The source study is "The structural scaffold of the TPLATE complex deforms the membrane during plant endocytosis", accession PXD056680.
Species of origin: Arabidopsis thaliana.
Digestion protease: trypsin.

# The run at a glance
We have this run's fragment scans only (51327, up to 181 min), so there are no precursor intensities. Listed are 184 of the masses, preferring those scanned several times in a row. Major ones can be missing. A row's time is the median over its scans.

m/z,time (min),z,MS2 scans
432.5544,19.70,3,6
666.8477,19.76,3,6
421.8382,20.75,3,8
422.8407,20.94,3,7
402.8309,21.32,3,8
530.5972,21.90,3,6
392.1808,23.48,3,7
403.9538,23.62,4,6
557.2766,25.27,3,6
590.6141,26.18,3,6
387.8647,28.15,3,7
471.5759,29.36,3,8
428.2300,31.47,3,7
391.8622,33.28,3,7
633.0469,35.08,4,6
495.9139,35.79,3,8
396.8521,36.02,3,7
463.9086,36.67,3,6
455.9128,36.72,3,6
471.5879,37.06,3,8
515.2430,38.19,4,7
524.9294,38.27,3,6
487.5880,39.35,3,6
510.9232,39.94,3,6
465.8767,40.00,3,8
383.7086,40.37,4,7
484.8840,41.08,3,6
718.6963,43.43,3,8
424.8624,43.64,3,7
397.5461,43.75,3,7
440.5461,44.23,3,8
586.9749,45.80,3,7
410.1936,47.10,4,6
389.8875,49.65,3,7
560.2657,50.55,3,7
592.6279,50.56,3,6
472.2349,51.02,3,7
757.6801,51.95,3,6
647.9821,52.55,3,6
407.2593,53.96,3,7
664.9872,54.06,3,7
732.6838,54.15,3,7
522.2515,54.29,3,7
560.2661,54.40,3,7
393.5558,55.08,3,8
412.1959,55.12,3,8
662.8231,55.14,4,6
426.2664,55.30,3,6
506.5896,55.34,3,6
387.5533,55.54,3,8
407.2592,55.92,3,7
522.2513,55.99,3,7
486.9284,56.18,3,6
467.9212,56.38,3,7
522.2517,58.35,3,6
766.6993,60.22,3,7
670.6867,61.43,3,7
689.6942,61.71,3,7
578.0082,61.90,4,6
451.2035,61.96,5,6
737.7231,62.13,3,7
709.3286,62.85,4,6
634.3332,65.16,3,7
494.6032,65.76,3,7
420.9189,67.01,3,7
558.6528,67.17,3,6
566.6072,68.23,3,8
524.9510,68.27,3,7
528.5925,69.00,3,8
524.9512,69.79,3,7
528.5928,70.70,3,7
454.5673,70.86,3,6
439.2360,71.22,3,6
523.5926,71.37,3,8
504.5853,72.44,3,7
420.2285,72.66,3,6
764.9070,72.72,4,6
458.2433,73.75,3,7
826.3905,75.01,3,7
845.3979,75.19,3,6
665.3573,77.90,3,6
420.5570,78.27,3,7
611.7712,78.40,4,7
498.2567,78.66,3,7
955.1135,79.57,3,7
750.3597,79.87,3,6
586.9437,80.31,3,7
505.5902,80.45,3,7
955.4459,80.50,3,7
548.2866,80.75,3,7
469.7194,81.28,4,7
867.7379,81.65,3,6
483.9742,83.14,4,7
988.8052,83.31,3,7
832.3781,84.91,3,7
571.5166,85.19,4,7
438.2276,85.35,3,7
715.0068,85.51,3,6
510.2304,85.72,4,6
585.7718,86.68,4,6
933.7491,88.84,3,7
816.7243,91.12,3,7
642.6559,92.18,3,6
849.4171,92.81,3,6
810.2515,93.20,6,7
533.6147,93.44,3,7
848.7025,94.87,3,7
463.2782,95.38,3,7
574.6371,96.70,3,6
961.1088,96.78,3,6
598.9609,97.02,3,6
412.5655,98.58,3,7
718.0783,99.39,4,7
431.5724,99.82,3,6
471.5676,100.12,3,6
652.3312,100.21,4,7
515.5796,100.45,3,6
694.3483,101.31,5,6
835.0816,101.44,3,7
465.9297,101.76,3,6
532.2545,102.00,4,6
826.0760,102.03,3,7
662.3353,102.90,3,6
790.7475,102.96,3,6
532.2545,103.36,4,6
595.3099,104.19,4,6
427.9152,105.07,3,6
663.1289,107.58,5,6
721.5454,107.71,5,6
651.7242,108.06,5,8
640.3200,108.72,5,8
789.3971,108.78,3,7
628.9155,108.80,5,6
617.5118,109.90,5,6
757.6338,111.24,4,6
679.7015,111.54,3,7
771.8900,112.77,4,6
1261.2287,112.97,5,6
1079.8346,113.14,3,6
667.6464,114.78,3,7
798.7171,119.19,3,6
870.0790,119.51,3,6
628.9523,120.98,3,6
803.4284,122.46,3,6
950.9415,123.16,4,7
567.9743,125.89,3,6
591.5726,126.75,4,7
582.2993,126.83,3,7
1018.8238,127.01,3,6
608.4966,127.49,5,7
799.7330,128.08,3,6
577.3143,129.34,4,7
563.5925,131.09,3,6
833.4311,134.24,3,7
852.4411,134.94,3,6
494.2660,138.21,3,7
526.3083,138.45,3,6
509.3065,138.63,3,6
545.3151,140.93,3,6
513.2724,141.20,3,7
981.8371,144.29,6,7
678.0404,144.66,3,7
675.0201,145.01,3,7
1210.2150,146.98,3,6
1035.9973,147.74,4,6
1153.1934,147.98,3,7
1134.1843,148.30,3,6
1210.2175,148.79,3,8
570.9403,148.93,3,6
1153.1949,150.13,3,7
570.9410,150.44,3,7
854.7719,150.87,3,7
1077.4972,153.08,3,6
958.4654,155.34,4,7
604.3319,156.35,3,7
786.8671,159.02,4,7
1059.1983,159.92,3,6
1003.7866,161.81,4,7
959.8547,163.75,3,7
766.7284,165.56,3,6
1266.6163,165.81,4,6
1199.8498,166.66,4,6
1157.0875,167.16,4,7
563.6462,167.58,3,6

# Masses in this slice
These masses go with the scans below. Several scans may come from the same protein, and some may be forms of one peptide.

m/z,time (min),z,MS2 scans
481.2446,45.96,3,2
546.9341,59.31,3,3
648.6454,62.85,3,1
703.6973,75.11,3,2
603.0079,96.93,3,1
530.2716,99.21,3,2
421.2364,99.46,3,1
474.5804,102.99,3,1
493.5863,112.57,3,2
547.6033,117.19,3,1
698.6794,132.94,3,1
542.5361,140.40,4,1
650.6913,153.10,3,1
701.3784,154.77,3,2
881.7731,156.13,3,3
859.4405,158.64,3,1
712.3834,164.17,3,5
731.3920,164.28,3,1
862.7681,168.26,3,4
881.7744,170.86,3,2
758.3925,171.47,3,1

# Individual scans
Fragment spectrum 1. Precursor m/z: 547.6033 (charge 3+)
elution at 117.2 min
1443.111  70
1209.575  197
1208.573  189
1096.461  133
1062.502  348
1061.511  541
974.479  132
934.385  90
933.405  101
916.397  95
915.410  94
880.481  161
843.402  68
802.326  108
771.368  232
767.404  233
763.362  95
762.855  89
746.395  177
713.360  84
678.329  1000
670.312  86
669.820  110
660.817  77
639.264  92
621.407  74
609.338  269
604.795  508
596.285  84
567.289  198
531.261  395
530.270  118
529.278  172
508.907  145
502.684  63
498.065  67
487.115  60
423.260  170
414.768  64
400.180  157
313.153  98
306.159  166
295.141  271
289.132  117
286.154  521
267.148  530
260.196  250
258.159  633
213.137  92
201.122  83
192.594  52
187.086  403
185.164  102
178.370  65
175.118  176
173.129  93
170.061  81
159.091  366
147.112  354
First choice: VWFFSNNHWYLK
Estimated probability: 99%
Explained peaks: 147.112: y1 | 159.091: imm. W | 258.159: a2 | 260.196: y2 | 267.148: int. FF-CO | 286.154: b2 | 295.141: int. FF | 423.260: y3 | 531.261: y8^2+ | 596.285: y9-NH3^2+ | 604.795: y9^2+ | 609.338: y4 | 669.820: y10-NH3^2+ | 678.329: y10^2+ | 746.395: y5 | 762.855: y11-NH3^2+ | 763.362: b6-H2O | 771.368: y11^2+ | 974.479: y7 | 1061.511: y8 | 1208.573: y9 | 1209.575: y9 isotope

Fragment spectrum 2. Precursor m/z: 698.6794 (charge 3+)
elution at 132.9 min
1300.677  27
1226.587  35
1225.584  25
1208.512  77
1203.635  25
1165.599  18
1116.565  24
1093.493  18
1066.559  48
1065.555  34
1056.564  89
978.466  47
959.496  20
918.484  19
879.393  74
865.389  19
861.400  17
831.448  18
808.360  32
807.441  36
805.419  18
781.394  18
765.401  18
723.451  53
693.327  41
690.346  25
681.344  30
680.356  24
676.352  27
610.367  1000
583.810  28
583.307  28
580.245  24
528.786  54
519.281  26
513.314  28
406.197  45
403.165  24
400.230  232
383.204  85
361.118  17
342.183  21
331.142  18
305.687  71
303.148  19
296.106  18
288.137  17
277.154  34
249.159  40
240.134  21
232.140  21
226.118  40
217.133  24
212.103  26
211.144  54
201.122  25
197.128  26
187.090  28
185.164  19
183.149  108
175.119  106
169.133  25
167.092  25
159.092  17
First choice: not identified

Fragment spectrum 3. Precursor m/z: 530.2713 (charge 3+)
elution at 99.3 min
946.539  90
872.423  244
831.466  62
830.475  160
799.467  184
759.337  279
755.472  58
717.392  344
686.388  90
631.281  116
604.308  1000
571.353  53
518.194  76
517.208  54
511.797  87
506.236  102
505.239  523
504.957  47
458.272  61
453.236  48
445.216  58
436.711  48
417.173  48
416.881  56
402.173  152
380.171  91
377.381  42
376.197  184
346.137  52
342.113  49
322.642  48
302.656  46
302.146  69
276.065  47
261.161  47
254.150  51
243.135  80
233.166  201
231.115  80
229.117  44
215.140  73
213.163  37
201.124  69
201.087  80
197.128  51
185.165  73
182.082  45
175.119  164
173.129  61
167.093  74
First choice: LEDC(cam)LQLLVESNR
Estimated probability: 99%
Explained peaks: 175.119: y1 | 185.165: int. LV-CO | 201.124: int. VE-CO | 213.163: int. LV | 215.140: a2 | 229.117: int. VE | 243.135: b2 | 276.065: int. DC(cam) | 302.656: y5^2+ | 376.197: y3 | 505.239: y4 | 517.208: int. DC(cam)LQ | 518.194: b4 | 604.308: y5 | 631.281: b5 | 717.392: y6 | 759.337: b6 | 830.475: y7 | 872.423: b7

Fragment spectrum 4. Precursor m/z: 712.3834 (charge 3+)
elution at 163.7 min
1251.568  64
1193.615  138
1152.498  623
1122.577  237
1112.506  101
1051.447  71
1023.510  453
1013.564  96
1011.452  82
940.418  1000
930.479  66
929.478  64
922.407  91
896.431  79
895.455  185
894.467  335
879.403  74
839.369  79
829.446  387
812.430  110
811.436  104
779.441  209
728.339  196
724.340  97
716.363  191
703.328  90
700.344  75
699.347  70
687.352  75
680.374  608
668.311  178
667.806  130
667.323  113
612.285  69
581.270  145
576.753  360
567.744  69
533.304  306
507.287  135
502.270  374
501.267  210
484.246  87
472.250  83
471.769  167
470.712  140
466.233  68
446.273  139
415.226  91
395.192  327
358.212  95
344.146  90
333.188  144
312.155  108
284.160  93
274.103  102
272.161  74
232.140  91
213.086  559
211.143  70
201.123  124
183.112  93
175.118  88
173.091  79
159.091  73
First choice: QTELPFLLAVEDVFSITGR
Estimated probability: 99%
Explained peaks: 175.118: y1 | 213.086: b2-NH3 | 232.140: y2 | 272.161: int. ITG | 333.188: y3 | 344.146: int. VED | 358.212: int. LPF | 446.273: y4 | 533.304: y5 | 680.374: y6 | 716.363: b6 | 779.441: y7 | 811.436: b7-H2O | 829.446: b7 | 894.467: y8 | 1013.564: b9 | 1023.510: y9 | 1122.577: y10 | 1193.615: y11

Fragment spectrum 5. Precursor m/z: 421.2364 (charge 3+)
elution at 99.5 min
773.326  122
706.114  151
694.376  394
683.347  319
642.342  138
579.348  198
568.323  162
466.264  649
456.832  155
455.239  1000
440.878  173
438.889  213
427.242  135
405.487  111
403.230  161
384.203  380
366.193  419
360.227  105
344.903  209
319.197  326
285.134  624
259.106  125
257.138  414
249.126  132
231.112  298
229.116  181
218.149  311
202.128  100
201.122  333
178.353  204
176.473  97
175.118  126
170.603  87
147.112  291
First choice: HFVAIDIFTAK
Estimated probability: 99%
Explained peaks: 147.112: y1 | 201.122: y2-NH3 | 218.149: y2 | 229.116: int. ID | 257.138: a2 | 285.134: b2 | 319.197: y3 | 366.193: b3-H2O | 384.203: b3 | 427.242: a4 | 455.239: b4 | 466.264: y4 | 568.323: b5 | 579.348: y5 | 683.347: b6 | 694.376: y6

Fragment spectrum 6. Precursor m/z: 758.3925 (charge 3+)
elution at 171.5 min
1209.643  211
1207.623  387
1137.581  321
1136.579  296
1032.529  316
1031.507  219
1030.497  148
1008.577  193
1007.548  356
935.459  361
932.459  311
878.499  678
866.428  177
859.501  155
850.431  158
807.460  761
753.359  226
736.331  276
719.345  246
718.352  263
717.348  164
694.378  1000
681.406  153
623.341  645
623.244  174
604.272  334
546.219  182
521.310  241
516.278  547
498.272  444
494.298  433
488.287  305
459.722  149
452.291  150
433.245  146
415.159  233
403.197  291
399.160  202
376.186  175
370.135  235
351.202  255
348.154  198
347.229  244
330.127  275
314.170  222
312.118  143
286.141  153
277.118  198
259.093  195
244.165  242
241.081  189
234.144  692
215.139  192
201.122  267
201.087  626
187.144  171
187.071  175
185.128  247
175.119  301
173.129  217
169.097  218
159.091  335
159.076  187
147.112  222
First choice: DANNPAGLLSIAEEALAEFLSK
Estimated probability: 99%
Explained peaks: 147.112: y1 | 159.076: a2 | 169.097: int. PA | 173.129: int. LS-CO | 185.128: int. IA | 187.071: b2 | 201.087: int. AE | 201.122: int. LS | 234.144: y2 | 241.081: int. EE-H2O | 259.093: int. EE | 277.118: int. EF | 312.118: int. AEE-H2O | 314.170: int. IAE | 330.127: int. AEE | 347.229: y3 | 348.154: int. AEF | 415.159: b4 | 452.291: int. PAGLL | 494.298: y4 | 623.244: b7-NH3 | 623.341: y5 | 694.378: y6 | 736.331: b8-NH3 | 753.359: b8 | 807.460: y7 | 866.428: b9 | 878.499: y8 | 935.459: b10-H2O | 1007.548: y9 | 1136.579: y10 | 1137.581: b12 | 1207.623: y11

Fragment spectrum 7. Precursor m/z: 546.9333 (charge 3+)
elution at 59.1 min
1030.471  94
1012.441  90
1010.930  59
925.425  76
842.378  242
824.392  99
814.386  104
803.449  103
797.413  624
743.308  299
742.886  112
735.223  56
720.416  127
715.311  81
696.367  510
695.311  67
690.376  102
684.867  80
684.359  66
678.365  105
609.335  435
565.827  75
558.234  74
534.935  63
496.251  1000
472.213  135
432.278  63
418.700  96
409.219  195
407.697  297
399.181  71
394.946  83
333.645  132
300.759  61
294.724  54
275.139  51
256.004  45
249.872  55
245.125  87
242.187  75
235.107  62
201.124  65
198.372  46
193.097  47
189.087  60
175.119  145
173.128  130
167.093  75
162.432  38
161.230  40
First choice: FDAHSQGVTSLSFSR
Estimated probability: 99%
Explained peaks: 173.128: int. VT-CO | 175.119: y1 | 189.087: int. TS | 201.124: int. VT | 235.107: a2 | 245.125: y2-NH3 | 409.219: y3 | 472.213: b9^2+ | 496.251: y4 | 558.234: b5 | 609.335: y5 | 696.367: y6 | 715.311: a7 | 743.308: b7 | 797.413: y7 | 814.386: a8 | 842.378: b8 | 1012.441: b10-H2O

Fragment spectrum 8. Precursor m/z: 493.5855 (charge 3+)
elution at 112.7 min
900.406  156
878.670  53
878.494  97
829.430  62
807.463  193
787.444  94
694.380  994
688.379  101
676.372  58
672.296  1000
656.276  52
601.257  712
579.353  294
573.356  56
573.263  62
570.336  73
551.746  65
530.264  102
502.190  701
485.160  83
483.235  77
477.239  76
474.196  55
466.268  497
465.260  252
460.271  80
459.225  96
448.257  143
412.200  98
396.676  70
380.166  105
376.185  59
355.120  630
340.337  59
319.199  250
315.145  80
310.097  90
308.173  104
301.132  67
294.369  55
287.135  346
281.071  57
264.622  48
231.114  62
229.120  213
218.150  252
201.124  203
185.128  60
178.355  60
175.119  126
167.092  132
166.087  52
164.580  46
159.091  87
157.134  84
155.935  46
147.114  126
Compared with scan 5, the neutral mass is about 217.05 Da heavier. Shared peaks include that scan's y1, y2, y3, y4, y5 and y6. Moved by the same mass: scan 5's b2 to 502.190 (b3 here), b3 to 601.257 (b4 here), b4 to 672.296 (b5 here), b6 to 900.406 (b7 here).
First choice: (cam)-C(cam)HFVAIDIFTAK
Estimated probability: 55%
Lower-ranked matches: C(cam)H(cam)FVAIDIFTAK 15%
Positional isomers that this scan does not fully resolve.
Explained peaks for the leading candidate: 147.114: y1 | 157.134: int. AI-CO | 185.128: int. AI | 201.124: y2-NH3 | 218.150: y2 | 229.120: int. ID | 301.132: b4^2+ | 319.199: y3 | 355.120: b2 | 376.185: int. DIF | 448.257: y4-H2O | 466.268: y4 | 474.196: a3 | 477.239: int. DIFT | 502.190: b3 | 573.263: a4 | 579.353: y5 | 601.257: b4 | 672.296: b5 | 676.372: y6-H2O | 694.380: y6 | 807.463: y7 | 878.494: y8 | 900.406: b7

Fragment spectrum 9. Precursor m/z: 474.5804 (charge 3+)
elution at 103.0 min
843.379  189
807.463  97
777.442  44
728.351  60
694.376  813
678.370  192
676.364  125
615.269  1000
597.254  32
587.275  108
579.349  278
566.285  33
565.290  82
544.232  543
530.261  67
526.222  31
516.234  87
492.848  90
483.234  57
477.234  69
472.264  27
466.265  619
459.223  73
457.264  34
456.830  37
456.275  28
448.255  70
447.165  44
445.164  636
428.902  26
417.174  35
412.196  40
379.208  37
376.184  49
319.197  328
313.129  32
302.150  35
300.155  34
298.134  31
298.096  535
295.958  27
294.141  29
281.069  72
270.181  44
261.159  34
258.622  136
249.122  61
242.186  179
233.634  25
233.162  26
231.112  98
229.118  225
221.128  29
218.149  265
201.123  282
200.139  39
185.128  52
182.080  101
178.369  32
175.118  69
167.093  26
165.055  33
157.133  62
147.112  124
Against scan 5, the neutral mass is about 160.03 Da heavier. Shared peaks include scan 5's y1, y2, y3, y4, y5 and y6. Moved by the same mass: scan 5's b2 to 445.164 (b3 here), b3 to 544.232 (b4 here), b4 to 615.269 (b5 here), b5 to 728.351 (b6 here), b6 to 843.379 (b7 here).
First choice: C(cam)HFVAIDIFTAK
Estimated probability: 99%
Explained peaks: 147.112: y1 | 157.133: int. AI-CO | 185.128: int. AI | 200.139: y2-H2O | 201.123: y2-NH3 | 218.149: y2 | 221.128: int. FT-CO | 229.118: int. ID | 231.112: int. FT-H2O | 233.162: int. IF-CO | 233.634: y4^2+ | 249.122: int. FT | 261.159: int. IF | 298.096: b2 | 300.155: int. AID | 319.197: y3 | 376.184: int. DIF | 445.164: b3 | 448.255: y4-H2O | 466.265: y4 | 477.234: int. DIFT | 516.234: a4 | 526.222: b4-H2O | 544.232: b4 | 579.349: y5 | 587.275: a5 | 597.254: b5-H2O | 615.269: b5 | 676.364: y6-H2O | 694.376: y6 | 728.351: b6 | 807.463: y7 | 843.379: b7

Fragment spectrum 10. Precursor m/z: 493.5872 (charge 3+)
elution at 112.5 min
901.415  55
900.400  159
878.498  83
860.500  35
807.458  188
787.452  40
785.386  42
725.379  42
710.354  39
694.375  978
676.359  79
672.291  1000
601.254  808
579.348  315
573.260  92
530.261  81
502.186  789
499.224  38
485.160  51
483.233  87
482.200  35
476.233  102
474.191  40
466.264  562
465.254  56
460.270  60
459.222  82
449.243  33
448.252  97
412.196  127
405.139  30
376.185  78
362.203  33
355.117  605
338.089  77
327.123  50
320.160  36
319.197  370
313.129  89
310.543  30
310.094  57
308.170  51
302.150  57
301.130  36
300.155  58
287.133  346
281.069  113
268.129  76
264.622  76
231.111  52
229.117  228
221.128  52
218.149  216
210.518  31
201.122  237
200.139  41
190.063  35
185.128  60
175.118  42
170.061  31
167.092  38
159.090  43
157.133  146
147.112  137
Compared with scan 9, this peptide measures about 57.02 Da heavier. Recurring here: scan 9's y1, y2, y3, y4, y5, y6 and y7. Shifted by that mass: scan 9's b2 to 355.117, b3 to 502.186, b4 to 601.254, b5 to 672.291, b7 to 900.400.
First choice: (cam)-C(cam)HFVAIDIFTAK
Estimated probability: 50%
Lower-ranked matches: C(cam)H(cam)FVAIDIFTAK 25%
Positional isomers that this scan does not fully resolve.
Explained peaks for the leading candidate: 147.112: y1 | 157.133: int. AI-CO | 185.128: int. AI | 190.063: a1 | 200.139: y2-H2O | 201.122: y2-NH3 | 218.149: y2 | 229.117: int. ID | 300.155: int. AID | 301.130: b4^2+ | 302.150: int. FTA-H2O | 319.197: y3 | 320.160: int. FTA | 327.123: a2 | 355.117: b2 | 362.203: int. IFT | 376.185: int. DIF | 448.252: y4-H2O | 449.243: y4-NH3 | 466.264: y4 | 474.191: a3 | 502.186: b3 | 573.260: a4 | 579.348: y5 | 601.254: b4 | 672.291: b5 | 676.359: y6-H2O | 694.375: y6 | 807.458: y7 | 878.498: y8 | 900.400: b7

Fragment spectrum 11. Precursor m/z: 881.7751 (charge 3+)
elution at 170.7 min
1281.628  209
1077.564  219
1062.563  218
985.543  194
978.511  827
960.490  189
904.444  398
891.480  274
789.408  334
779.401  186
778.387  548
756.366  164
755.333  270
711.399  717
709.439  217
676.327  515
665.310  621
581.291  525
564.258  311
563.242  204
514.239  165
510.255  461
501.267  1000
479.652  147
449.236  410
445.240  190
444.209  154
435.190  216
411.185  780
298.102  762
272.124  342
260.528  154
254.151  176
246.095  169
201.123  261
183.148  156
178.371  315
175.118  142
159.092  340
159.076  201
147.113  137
First choice: (cam)-VDYQLIDITEDGFVSLLTDSGGTK
Estimated probability: 65%
Lower-ranked matches: VD(cam)YQLIDITEDGFVSLLTDSGGTK 5%
Positional isomers that this scan does not fully resolve.
Explained peaks for the leading candidate: 147.113: y1 | 159.076: int. GT | 201.123: int. SL | 272.124: b2 | 435.190: b3 | 449.236: y5 | 563.242: b4 | 564.258: y6 | 665.310: y7 | 676.327: b5 | 778.387: y8 | 789.408: b6 | 891.480: y9 | 904.444: b7 | 960.490: y10-H2O | 978.511: y10 | 1077.564: y11

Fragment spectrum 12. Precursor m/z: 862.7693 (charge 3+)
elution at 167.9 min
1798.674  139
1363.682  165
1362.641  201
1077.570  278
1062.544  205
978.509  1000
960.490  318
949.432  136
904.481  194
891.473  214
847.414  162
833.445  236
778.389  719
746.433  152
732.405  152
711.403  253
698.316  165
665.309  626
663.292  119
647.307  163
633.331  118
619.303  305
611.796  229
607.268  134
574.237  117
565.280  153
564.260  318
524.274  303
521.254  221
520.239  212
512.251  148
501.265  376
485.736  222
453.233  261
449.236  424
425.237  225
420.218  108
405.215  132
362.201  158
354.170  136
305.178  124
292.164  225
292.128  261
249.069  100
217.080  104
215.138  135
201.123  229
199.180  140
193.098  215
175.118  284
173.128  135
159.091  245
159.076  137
First choice: VDYQLIDITEDGFVSLLTDSGGTK
Estimated probability: 99%
Explained peaks: 159.076: int. GT | 173.128: int. SL-CO | 201.123: int. SL | 215.138: int. IT | 217.080: int. TD | 292.128: int. YQ | 305.178: y3 | 362.201: y4 | 449.236: y5 | 520.239: int. DYQL | 564.260: y6 | 619.303: b5 | 647.307: y7-H2O | 665.309: y7 | 732.405: b6 | 778.389: y8 | 847.414: b7 | 891.473: y9 | 960.490: b8 | 978.509: y10 | 1077.570: y11 | 1362.641: b12

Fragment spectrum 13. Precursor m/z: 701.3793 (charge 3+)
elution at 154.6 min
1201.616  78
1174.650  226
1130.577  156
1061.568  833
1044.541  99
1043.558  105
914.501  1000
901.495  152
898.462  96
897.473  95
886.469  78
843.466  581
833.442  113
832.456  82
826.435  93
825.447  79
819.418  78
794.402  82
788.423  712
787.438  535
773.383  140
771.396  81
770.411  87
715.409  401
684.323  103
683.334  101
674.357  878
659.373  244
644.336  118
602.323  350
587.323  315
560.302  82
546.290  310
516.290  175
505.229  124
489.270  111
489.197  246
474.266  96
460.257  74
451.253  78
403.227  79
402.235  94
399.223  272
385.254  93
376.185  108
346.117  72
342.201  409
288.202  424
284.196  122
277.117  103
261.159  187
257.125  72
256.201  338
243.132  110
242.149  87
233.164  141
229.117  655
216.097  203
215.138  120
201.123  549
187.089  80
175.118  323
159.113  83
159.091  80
First choice: (cam)-LLDFLEIASQQLSANLNR
Estimated probability: 60%
Explained peaks: 175.118: y1 | 256.201: a2 | 284.196: b2 | 376.185: int. LDF | 399.223: b3 | 489.270: int. LDFL | 505.229: int. DFLE | 516.290: y4 | 546.290: b4 | 587.323: y5 | 659.373: b5 | 674.357: y6 | 770.411: b6-H2O | 787.438: y7 | 788.423: b6 | 898.462: y8-NH3 | 901.495: b7 | 1043.558: y9 | 1130.577: y10 | 1201.616: y11

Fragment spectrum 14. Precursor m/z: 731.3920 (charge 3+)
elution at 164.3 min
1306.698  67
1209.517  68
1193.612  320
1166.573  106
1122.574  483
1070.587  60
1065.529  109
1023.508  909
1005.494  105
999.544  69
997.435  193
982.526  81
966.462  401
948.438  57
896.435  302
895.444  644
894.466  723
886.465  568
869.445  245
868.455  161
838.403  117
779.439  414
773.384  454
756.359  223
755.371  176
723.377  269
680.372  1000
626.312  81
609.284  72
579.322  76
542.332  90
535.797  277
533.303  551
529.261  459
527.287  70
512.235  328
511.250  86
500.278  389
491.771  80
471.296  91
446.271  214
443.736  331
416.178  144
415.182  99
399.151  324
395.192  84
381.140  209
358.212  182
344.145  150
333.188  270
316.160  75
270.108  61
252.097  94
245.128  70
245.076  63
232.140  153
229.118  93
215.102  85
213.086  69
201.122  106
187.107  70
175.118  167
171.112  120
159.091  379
Against scan 4, the neutral mass is about 57.03 Da heavier. Recurring here: scan 4's y4, y5, y6, y7, y8, y9, y10 and y11. Shifted by that mass: that scan's b6 to 773.384, b7 to 886.465, b9 to 1070.587.
First choice: QTE(cam)LPFLLAVEDVFSITGR
Estimated probability: 60%
Explained peaks: 171.112: int. AV | 175.118: y1 | 187.107: int. DV-CO | 201.122: int. SI | 213.086: b2-NH3 | 215.102: int. DV | 229.118: int. VE | 232.140: y2 | 245.076: int. ED | 245.128: int. PF | 316.160: y3-NH3 | 333.188: y3 | 344.145: int. VED | 358.212: int. LPF | 399.151: b3-NH3 | 415.182: int. AVED | 416.178: b3 | 446.271: y4 | 471.296: int. LPFL | 511.250: b4-H2O | 512.235: b4-NH3 | 529.261: b4 | 533.303: y5 | 542.332: int. PFLLA | 609.284: b5-NH3 | 626.312: b5 | 680.372: y6 | 755.371: b6-H2O | 756.359: b6-NH3 | 773.384: b6 | 779.439: y7 | 868.455: b7-H2O | 869.445: b7-NH3 | 886.465: b7 | 894.466: y8 | 982.526: b8-NH3 | 999.544: b8 | 1005.494: y9-H2O | 1023.508: y9 | 1070.587: b9 | 1122.574: y10 | 1193.612: y11 | 1306.698: y12

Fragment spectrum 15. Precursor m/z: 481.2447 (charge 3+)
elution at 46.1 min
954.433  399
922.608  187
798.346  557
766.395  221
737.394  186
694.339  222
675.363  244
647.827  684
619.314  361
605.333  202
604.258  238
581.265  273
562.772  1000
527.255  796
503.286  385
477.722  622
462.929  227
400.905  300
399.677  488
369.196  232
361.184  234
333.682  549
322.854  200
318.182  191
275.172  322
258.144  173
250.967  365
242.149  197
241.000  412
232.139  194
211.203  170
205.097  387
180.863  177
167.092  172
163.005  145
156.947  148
First choice: FGLAVGVH(cam)NEEGR
Estimated probability: 70%
Explained peaks: 205.097: b2 | 232.139: y2 | 242.149: int. GLA | 318.182: b3 | 361.184: y3 | 399.677: y6^2+ | 477.722: y8^2+ | 527.255: y9^2+ | 562.772: y10^2+ | 604.258: y5 | 619.314: y11^2+ | 647.827: y12^2+ | 798.346: y6 | 954.433: y8

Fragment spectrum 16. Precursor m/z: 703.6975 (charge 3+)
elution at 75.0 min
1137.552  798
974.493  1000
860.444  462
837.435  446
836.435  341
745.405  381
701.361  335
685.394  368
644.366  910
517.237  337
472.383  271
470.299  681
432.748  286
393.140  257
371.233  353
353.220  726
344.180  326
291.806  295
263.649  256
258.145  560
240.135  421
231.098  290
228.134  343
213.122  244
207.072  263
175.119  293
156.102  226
First choice: (cam)-VTIVQSSTVYNDTPATIDK
Estimated probability: 50%
Lower-ranked matches: (cam)-VTIVQSSTVYNDTPATLDK 20%
The sequence fits with Ile and with Leu.
Explained peaks for the leading candidate: 240.135: b2-H2O | 258.145: b2 | 353.220: b3-H2O | 371.233: b3 | 470.299: b4 | 644.366: y6 | 685.394: b6 | 860.444: y8 | 974.493: y9 | 1137.552: y10

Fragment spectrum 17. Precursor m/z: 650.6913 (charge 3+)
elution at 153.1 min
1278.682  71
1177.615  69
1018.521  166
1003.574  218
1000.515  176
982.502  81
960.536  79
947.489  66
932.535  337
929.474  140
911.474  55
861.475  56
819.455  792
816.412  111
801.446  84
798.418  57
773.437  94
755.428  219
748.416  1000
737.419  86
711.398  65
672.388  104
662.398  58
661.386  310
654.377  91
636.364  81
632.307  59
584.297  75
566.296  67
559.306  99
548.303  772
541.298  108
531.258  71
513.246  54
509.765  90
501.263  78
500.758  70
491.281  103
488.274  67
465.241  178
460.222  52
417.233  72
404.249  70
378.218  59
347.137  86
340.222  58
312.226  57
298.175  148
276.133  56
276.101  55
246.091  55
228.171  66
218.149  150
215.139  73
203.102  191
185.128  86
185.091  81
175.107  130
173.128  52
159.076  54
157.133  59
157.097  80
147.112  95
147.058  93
First choice: not identified

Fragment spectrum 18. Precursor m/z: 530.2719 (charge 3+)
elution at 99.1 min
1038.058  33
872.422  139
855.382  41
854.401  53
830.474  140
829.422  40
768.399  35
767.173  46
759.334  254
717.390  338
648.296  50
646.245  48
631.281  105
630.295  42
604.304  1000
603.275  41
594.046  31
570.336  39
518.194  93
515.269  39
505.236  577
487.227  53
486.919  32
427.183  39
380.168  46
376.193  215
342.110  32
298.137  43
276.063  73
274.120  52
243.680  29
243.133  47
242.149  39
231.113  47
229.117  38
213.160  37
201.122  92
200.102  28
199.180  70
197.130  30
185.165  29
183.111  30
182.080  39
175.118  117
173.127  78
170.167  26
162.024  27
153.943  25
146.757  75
Same precursor as scan 3 and at about the same time. Recurring here: scan 3's b6, b7, y1, y3, y4, y5, y6 and y7.
First choice: LEDC(cam)LQLLVESNR
Estimated probability: 99%
Explained peaks: 175.118: y1 | 185.165: int. LV-CO | 201.122: int. VE-CO | 213.160: int. LV | 229.117: int. VE | 242.149: int. LQ | 243.133: b2 | 274.120: int. C(cam)L | 276.063: int. DC(cam) | 376.193: y3 | 487.227: y4-H2O | 505.236: y4 | 518.194: b4 | 604.304: y5 | 631.281: b5 | 717.390: y6 | 759.334: b6 | 830.474: y7 | 854.401: b7-H2O | 855.382: b7-NH3 | 872.422: b7

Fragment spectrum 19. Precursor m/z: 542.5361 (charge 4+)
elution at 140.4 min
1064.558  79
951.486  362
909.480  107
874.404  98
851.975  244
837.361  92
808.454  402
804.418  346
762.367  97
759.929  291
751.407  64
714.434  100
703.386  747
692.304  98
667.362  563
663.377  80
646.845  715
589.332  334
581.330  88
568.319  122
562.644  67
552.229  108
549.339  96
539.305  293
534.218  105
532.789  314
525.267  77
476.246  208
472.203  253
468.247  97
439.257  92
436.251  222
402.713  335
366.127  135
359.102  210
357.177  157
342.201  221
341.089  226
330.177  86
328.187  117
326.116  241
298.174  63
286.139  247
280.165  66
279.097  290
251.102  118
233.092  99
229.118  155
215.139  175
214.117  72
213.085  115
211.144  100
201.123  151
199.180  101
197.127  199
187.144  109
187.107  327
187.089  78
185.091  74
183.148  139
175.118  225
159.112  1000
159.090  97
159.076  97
First choice: SVYDSPLLDLLFHGAQVHR
Estimated probability: 99%
Explained peaks: 159.112: a2 | 175.118: y1 | 183.148: int. PL-CO | 185.091: int. SP | 187.107: b2 | 201.123: int. LD-CO | 211.144: int. PL | 229.118: int. LD | 251.102: int. YD-CO | 279.097: int. YD | 280.165: int. SPL-H2O | 298.174: int. SPL | 342.201: int. LLD | 366.127: int. YDS | 402.713: y7^2+ | 476.246: y8^2+ | 532.789: y9^2+ | 534.218: b5-H2O | 539.305: y4 | 552.229: b5 | 568.319: y15^3+ | 589.332: y10^2+ | 646.845: y11^2+ | 667.362: y6 | 703.386: y12^2+ | 751.407: y13-NH3^2+ | 759.929: y13^2+ | 762.367: b7 | 804.418: y7 | 808.454: y14^2+ | 851.975: y15^2+ | 909.480: y16^2+ | 951.486: y8 | 1064.558: y9

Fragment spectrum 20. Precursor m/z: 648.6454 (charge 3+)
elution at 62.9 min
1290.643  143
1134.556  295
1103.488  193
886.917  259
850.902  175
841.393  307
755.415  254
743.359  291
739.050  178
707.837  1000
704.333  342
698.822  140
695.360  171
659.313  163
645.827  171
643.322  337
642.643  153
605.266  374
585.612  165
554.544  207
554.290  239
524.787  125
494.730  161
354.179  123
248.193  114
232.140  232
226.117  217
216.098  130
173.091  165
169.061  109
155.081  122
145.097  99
First choice: ATATNAPTLDFHVGSNDGR
Estimated probability: 99%
Explained peaks: 145.097: a2 | 155.081: b2-H2O | 173.091: b2 | 216.098: int. TN | 226.117: b3-H2O | 232.140: y2 | 494.730: y9^2+ | 605.266: y6 | 642.643: precursor-H2O^3+ | 659.313: y12^2+ | 704.333: y7 | 707.837: y13^2+ | 743.359: y14^2+ | 841.393: y8 | 850.902: y16^2+ | 1103.488: y10

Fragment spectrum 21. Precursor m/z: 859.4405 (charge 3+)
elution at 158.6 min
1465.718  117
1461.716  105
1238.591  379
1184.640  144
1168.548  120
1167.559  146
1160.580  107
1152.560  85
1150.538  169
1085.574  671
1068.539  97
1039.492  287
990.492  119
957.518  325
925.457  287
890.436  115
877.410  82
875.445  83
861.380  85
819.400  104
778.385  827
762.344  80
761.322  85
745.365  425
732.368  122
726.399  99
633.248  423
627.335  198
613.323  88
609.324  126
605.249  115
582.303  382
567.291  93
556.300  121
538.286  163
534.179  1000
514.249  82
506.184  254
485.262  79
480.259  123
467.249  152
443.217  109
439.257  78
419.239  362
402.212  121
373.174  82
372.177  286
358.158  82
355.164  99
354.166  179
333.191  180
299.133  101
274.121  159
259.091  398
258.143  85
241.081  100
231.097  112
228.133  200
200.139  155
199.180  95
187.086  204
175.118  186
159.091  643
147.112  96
First choice: EELLAAVNSAINIAQNFPNSFWK
Estimated probability: 99%
Explained peaks: 147.112: y1 | 159.091: imm. W | 200.139: int. IN-CO | 228.133: int. IN | 231.097: a2 | 241.081: b2-H2O | 259.091: b2 | 299.133: int. PNS | 333.191: y2 | 354.166: b3-H2O | 372.177: b3 | 467.249: b4-H2O | 480.259: y3 | 485.262: b4 | 538.286: b5-H2O | 556.300: b5 | 567.291: y4 | 609.324: b6-H2O | 627.335: b6 | 726.399: b7 | 778.385: y6 | 925.457: y7 | 1039.492: y8 | 1150.538: y9-NH3 | 1167.559: y9 | 1238.591: y10 | 1465.718: y12

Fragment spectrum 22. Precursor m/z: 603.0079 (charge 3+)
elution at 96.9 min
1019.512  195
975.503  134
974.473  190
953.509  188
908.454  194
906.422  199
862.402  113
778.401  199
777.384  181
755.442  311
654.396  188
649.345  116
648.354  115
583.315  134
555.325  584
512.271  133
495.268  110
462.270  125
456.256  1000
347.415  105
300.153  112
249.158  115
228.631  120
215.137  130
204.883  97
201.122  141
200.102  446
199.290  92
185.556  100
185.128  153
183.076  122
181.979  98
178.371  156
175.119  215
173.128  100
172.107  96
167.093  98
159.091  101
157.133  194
First choice: AQIAQAVAAEVTVVPPSR
Estimated probability: 90%
Explained peaks: 157.133: int. IA-CO | 172.107: a2 | 173.128: int. VT-CO | 175.119: y1 | 183.076: b2-NH3 | 185.128: int. IA | 200.102: b2 | 201.122: int. VT | 228.631: y4^2+ | 300.153: int. AEV | 456.256: y4 | 555.325: y5 | 583.315: b6 | 654.396: y6 | 755.442: y7 | 953.509: b10

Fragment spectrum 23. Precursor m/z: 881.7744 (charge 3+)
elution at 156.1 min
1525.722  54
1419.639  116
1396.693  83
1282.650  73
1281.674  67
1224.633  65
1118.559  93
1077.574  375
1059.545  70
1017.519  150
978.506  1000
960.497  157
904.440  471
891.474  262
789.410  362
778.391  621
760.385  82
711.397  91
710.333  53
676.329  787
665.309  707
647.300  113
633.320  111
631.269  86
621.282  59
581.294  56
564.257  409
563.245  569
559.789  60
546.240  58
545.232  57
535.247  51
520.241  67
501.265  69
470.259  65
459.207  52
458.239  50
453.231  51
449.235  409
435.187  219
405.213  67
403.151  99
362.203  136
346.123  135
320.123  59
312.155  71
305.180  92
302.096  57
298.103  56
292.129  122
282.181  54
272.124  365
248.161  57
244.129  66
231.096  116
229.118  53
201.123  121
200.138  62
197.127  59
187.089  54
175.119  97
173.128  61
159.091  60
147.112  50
Against scan 12, the neutral mass is about 57.02 Da heavier. The peaks in common include scan 12's y4, y5, y6, y7, y8, y9, y10 and y11. Shifted by that mass: that scan's b5 to 676.329, b6 to 789.410, b7 to 904.440, b8 to 1017.519, b12 to 1419.639.
First choice: (cam)-VDYQLIDITEDGFVSLLTDSGGTK
Estimated probability: 70%
Explained peaks: 147.112: y1 | 173.128: int. SL-CO | 201.123: int. SL | 229.118: int. ID | 231.096: int. TE | 244.129: a2 | 248.161: y2 | 272.124: b2 | 292.129: int. YQ | 302.096: int. EDG | 305.180: y3 | 320.123: int. DGF | 346.123: int. TED | 362.203: y4 | 405.213: int. YQL | 435.187: b3 | 449.235: y5 | 459.207: int. DITE | 470.259: int. QLID | 520.241: int. DYQL | 535.247: a4 | 545.232: b4-H2O | 563.245: b4 | 564.257: y6 | 647.300: y7-H2O | 665.309: y7 | 676.329: b5 | 760.385: y8-H2O | 778.391: y8 | 789.410: b6 | 891.474: y9 | 904.440: b7 | 960.497: y10-H2O | 978.506: y10 | 1017.519: b8 | 1077.574: y11 | 1118.559: b9 | 1224.633: y12 | 1281.674: y13 | 1396.693: y14 | 1419.639: b12 | 1525.722: y15

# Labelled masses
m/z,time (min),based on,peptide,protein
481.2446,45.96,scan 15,FGLAVGVH(cam)NEEGR (uncertain),"NIT1 (or a close relative), if the peptide is right"
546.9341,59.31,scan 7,FDAHSQGVTSLSFSR,SMU1
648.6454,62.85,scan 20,ATATNAPTLDFHVGSNDGR,Serine/arginine repetitive matrix protein (A0A178VYY7)
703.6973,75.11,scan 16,(cam)-VTIVQSSTVYNDTPATIDK (uncertain),"NIT1 (or a close relative), if the peptide is right"
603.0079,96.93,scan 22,AQIAQAVAAEVTVVPPSR,SMU1
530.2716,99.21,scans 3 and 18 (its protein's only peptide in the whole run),LEDC(cam)LQLLVESNR,At1g52360 (or a close relative) (rests on one peptide)
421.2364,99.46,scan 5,HFVAIDIFTAK,ELF5A-2
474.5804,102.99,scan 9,C(cam)HFVAIDIFTAK,ELF5A-2
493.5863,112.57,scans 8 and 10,(cam)-C(cam)HFVAIDIFTAK (uncertain),"ELF5A-2, if the peptide is right"
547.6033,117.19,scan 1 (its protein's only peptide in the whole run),VWFFSNNHWYLK,ELP1 (rests on one peptide)
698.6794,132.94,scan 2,unknown,-
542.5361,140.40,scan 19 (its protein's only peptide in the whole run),SVYDSPLLDLLFHGAQVHR,BIO2 (rests on one peptide)
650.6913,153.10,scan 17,unknown,-
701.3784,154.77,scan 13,(cam)-LLDFLEIASQQLSANLNR (uncertain),"TRN1, if the peptide is right"
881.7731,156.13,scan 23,(cam)-VDYQLIDITEDGFVSLLTDSGGTK (uncertain),"ELF5A-2, if the peptide is right"
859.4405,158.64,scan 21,EELLAAVNSAINIAQNFPNSFWK,Serine/arginine repetitive matrix protein (A0A178VYY7)
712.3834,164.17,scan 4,QTELPFLLAVEDVFSITGR,TUFA
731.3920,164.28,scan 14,QTE(cam)LPFLLAVEDVFSITGR (uncertain),"TUFA, if the peptide is right"
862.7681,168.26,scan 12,VDYQLIDITEDGFVSLLTDSGGTK,ELF5A-2
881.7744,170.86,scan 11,(cam)-VDYQLIDITEDGFVSLLTDSGGTK (uncertain),"ELF5A-2, if the peptide is right"
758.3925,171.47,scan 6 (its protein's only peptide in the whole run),DANNPAGLLSIAEEALAEFLSK,ATHB-14 (rests on one peptide)

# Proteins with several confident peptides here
- Scans 5, 9 and 12: 3 peptides of Eukaryotic translation initiation factor 5A-2 (ELF5A-2, Q93VP3). These scans cover residues 57-68 and 88-111 of its 159 residues. Scans 8, 10, 11 and 23 may belong here too.
- Scans 7 and 22: 2 peptides of Suppressor of mec-8 and unc-52 protein homolog 1 (SMU1, Q8W117). These scans cover residues 142-159 and 301-315 of its 511 residues.
- Scans 20 and 21: 2 peptides of Serine/arginine repetitive matrix protein (AXX17_At2g14750, A0A178VYY7). These scans cover residues 651-692 of its 1211 residues.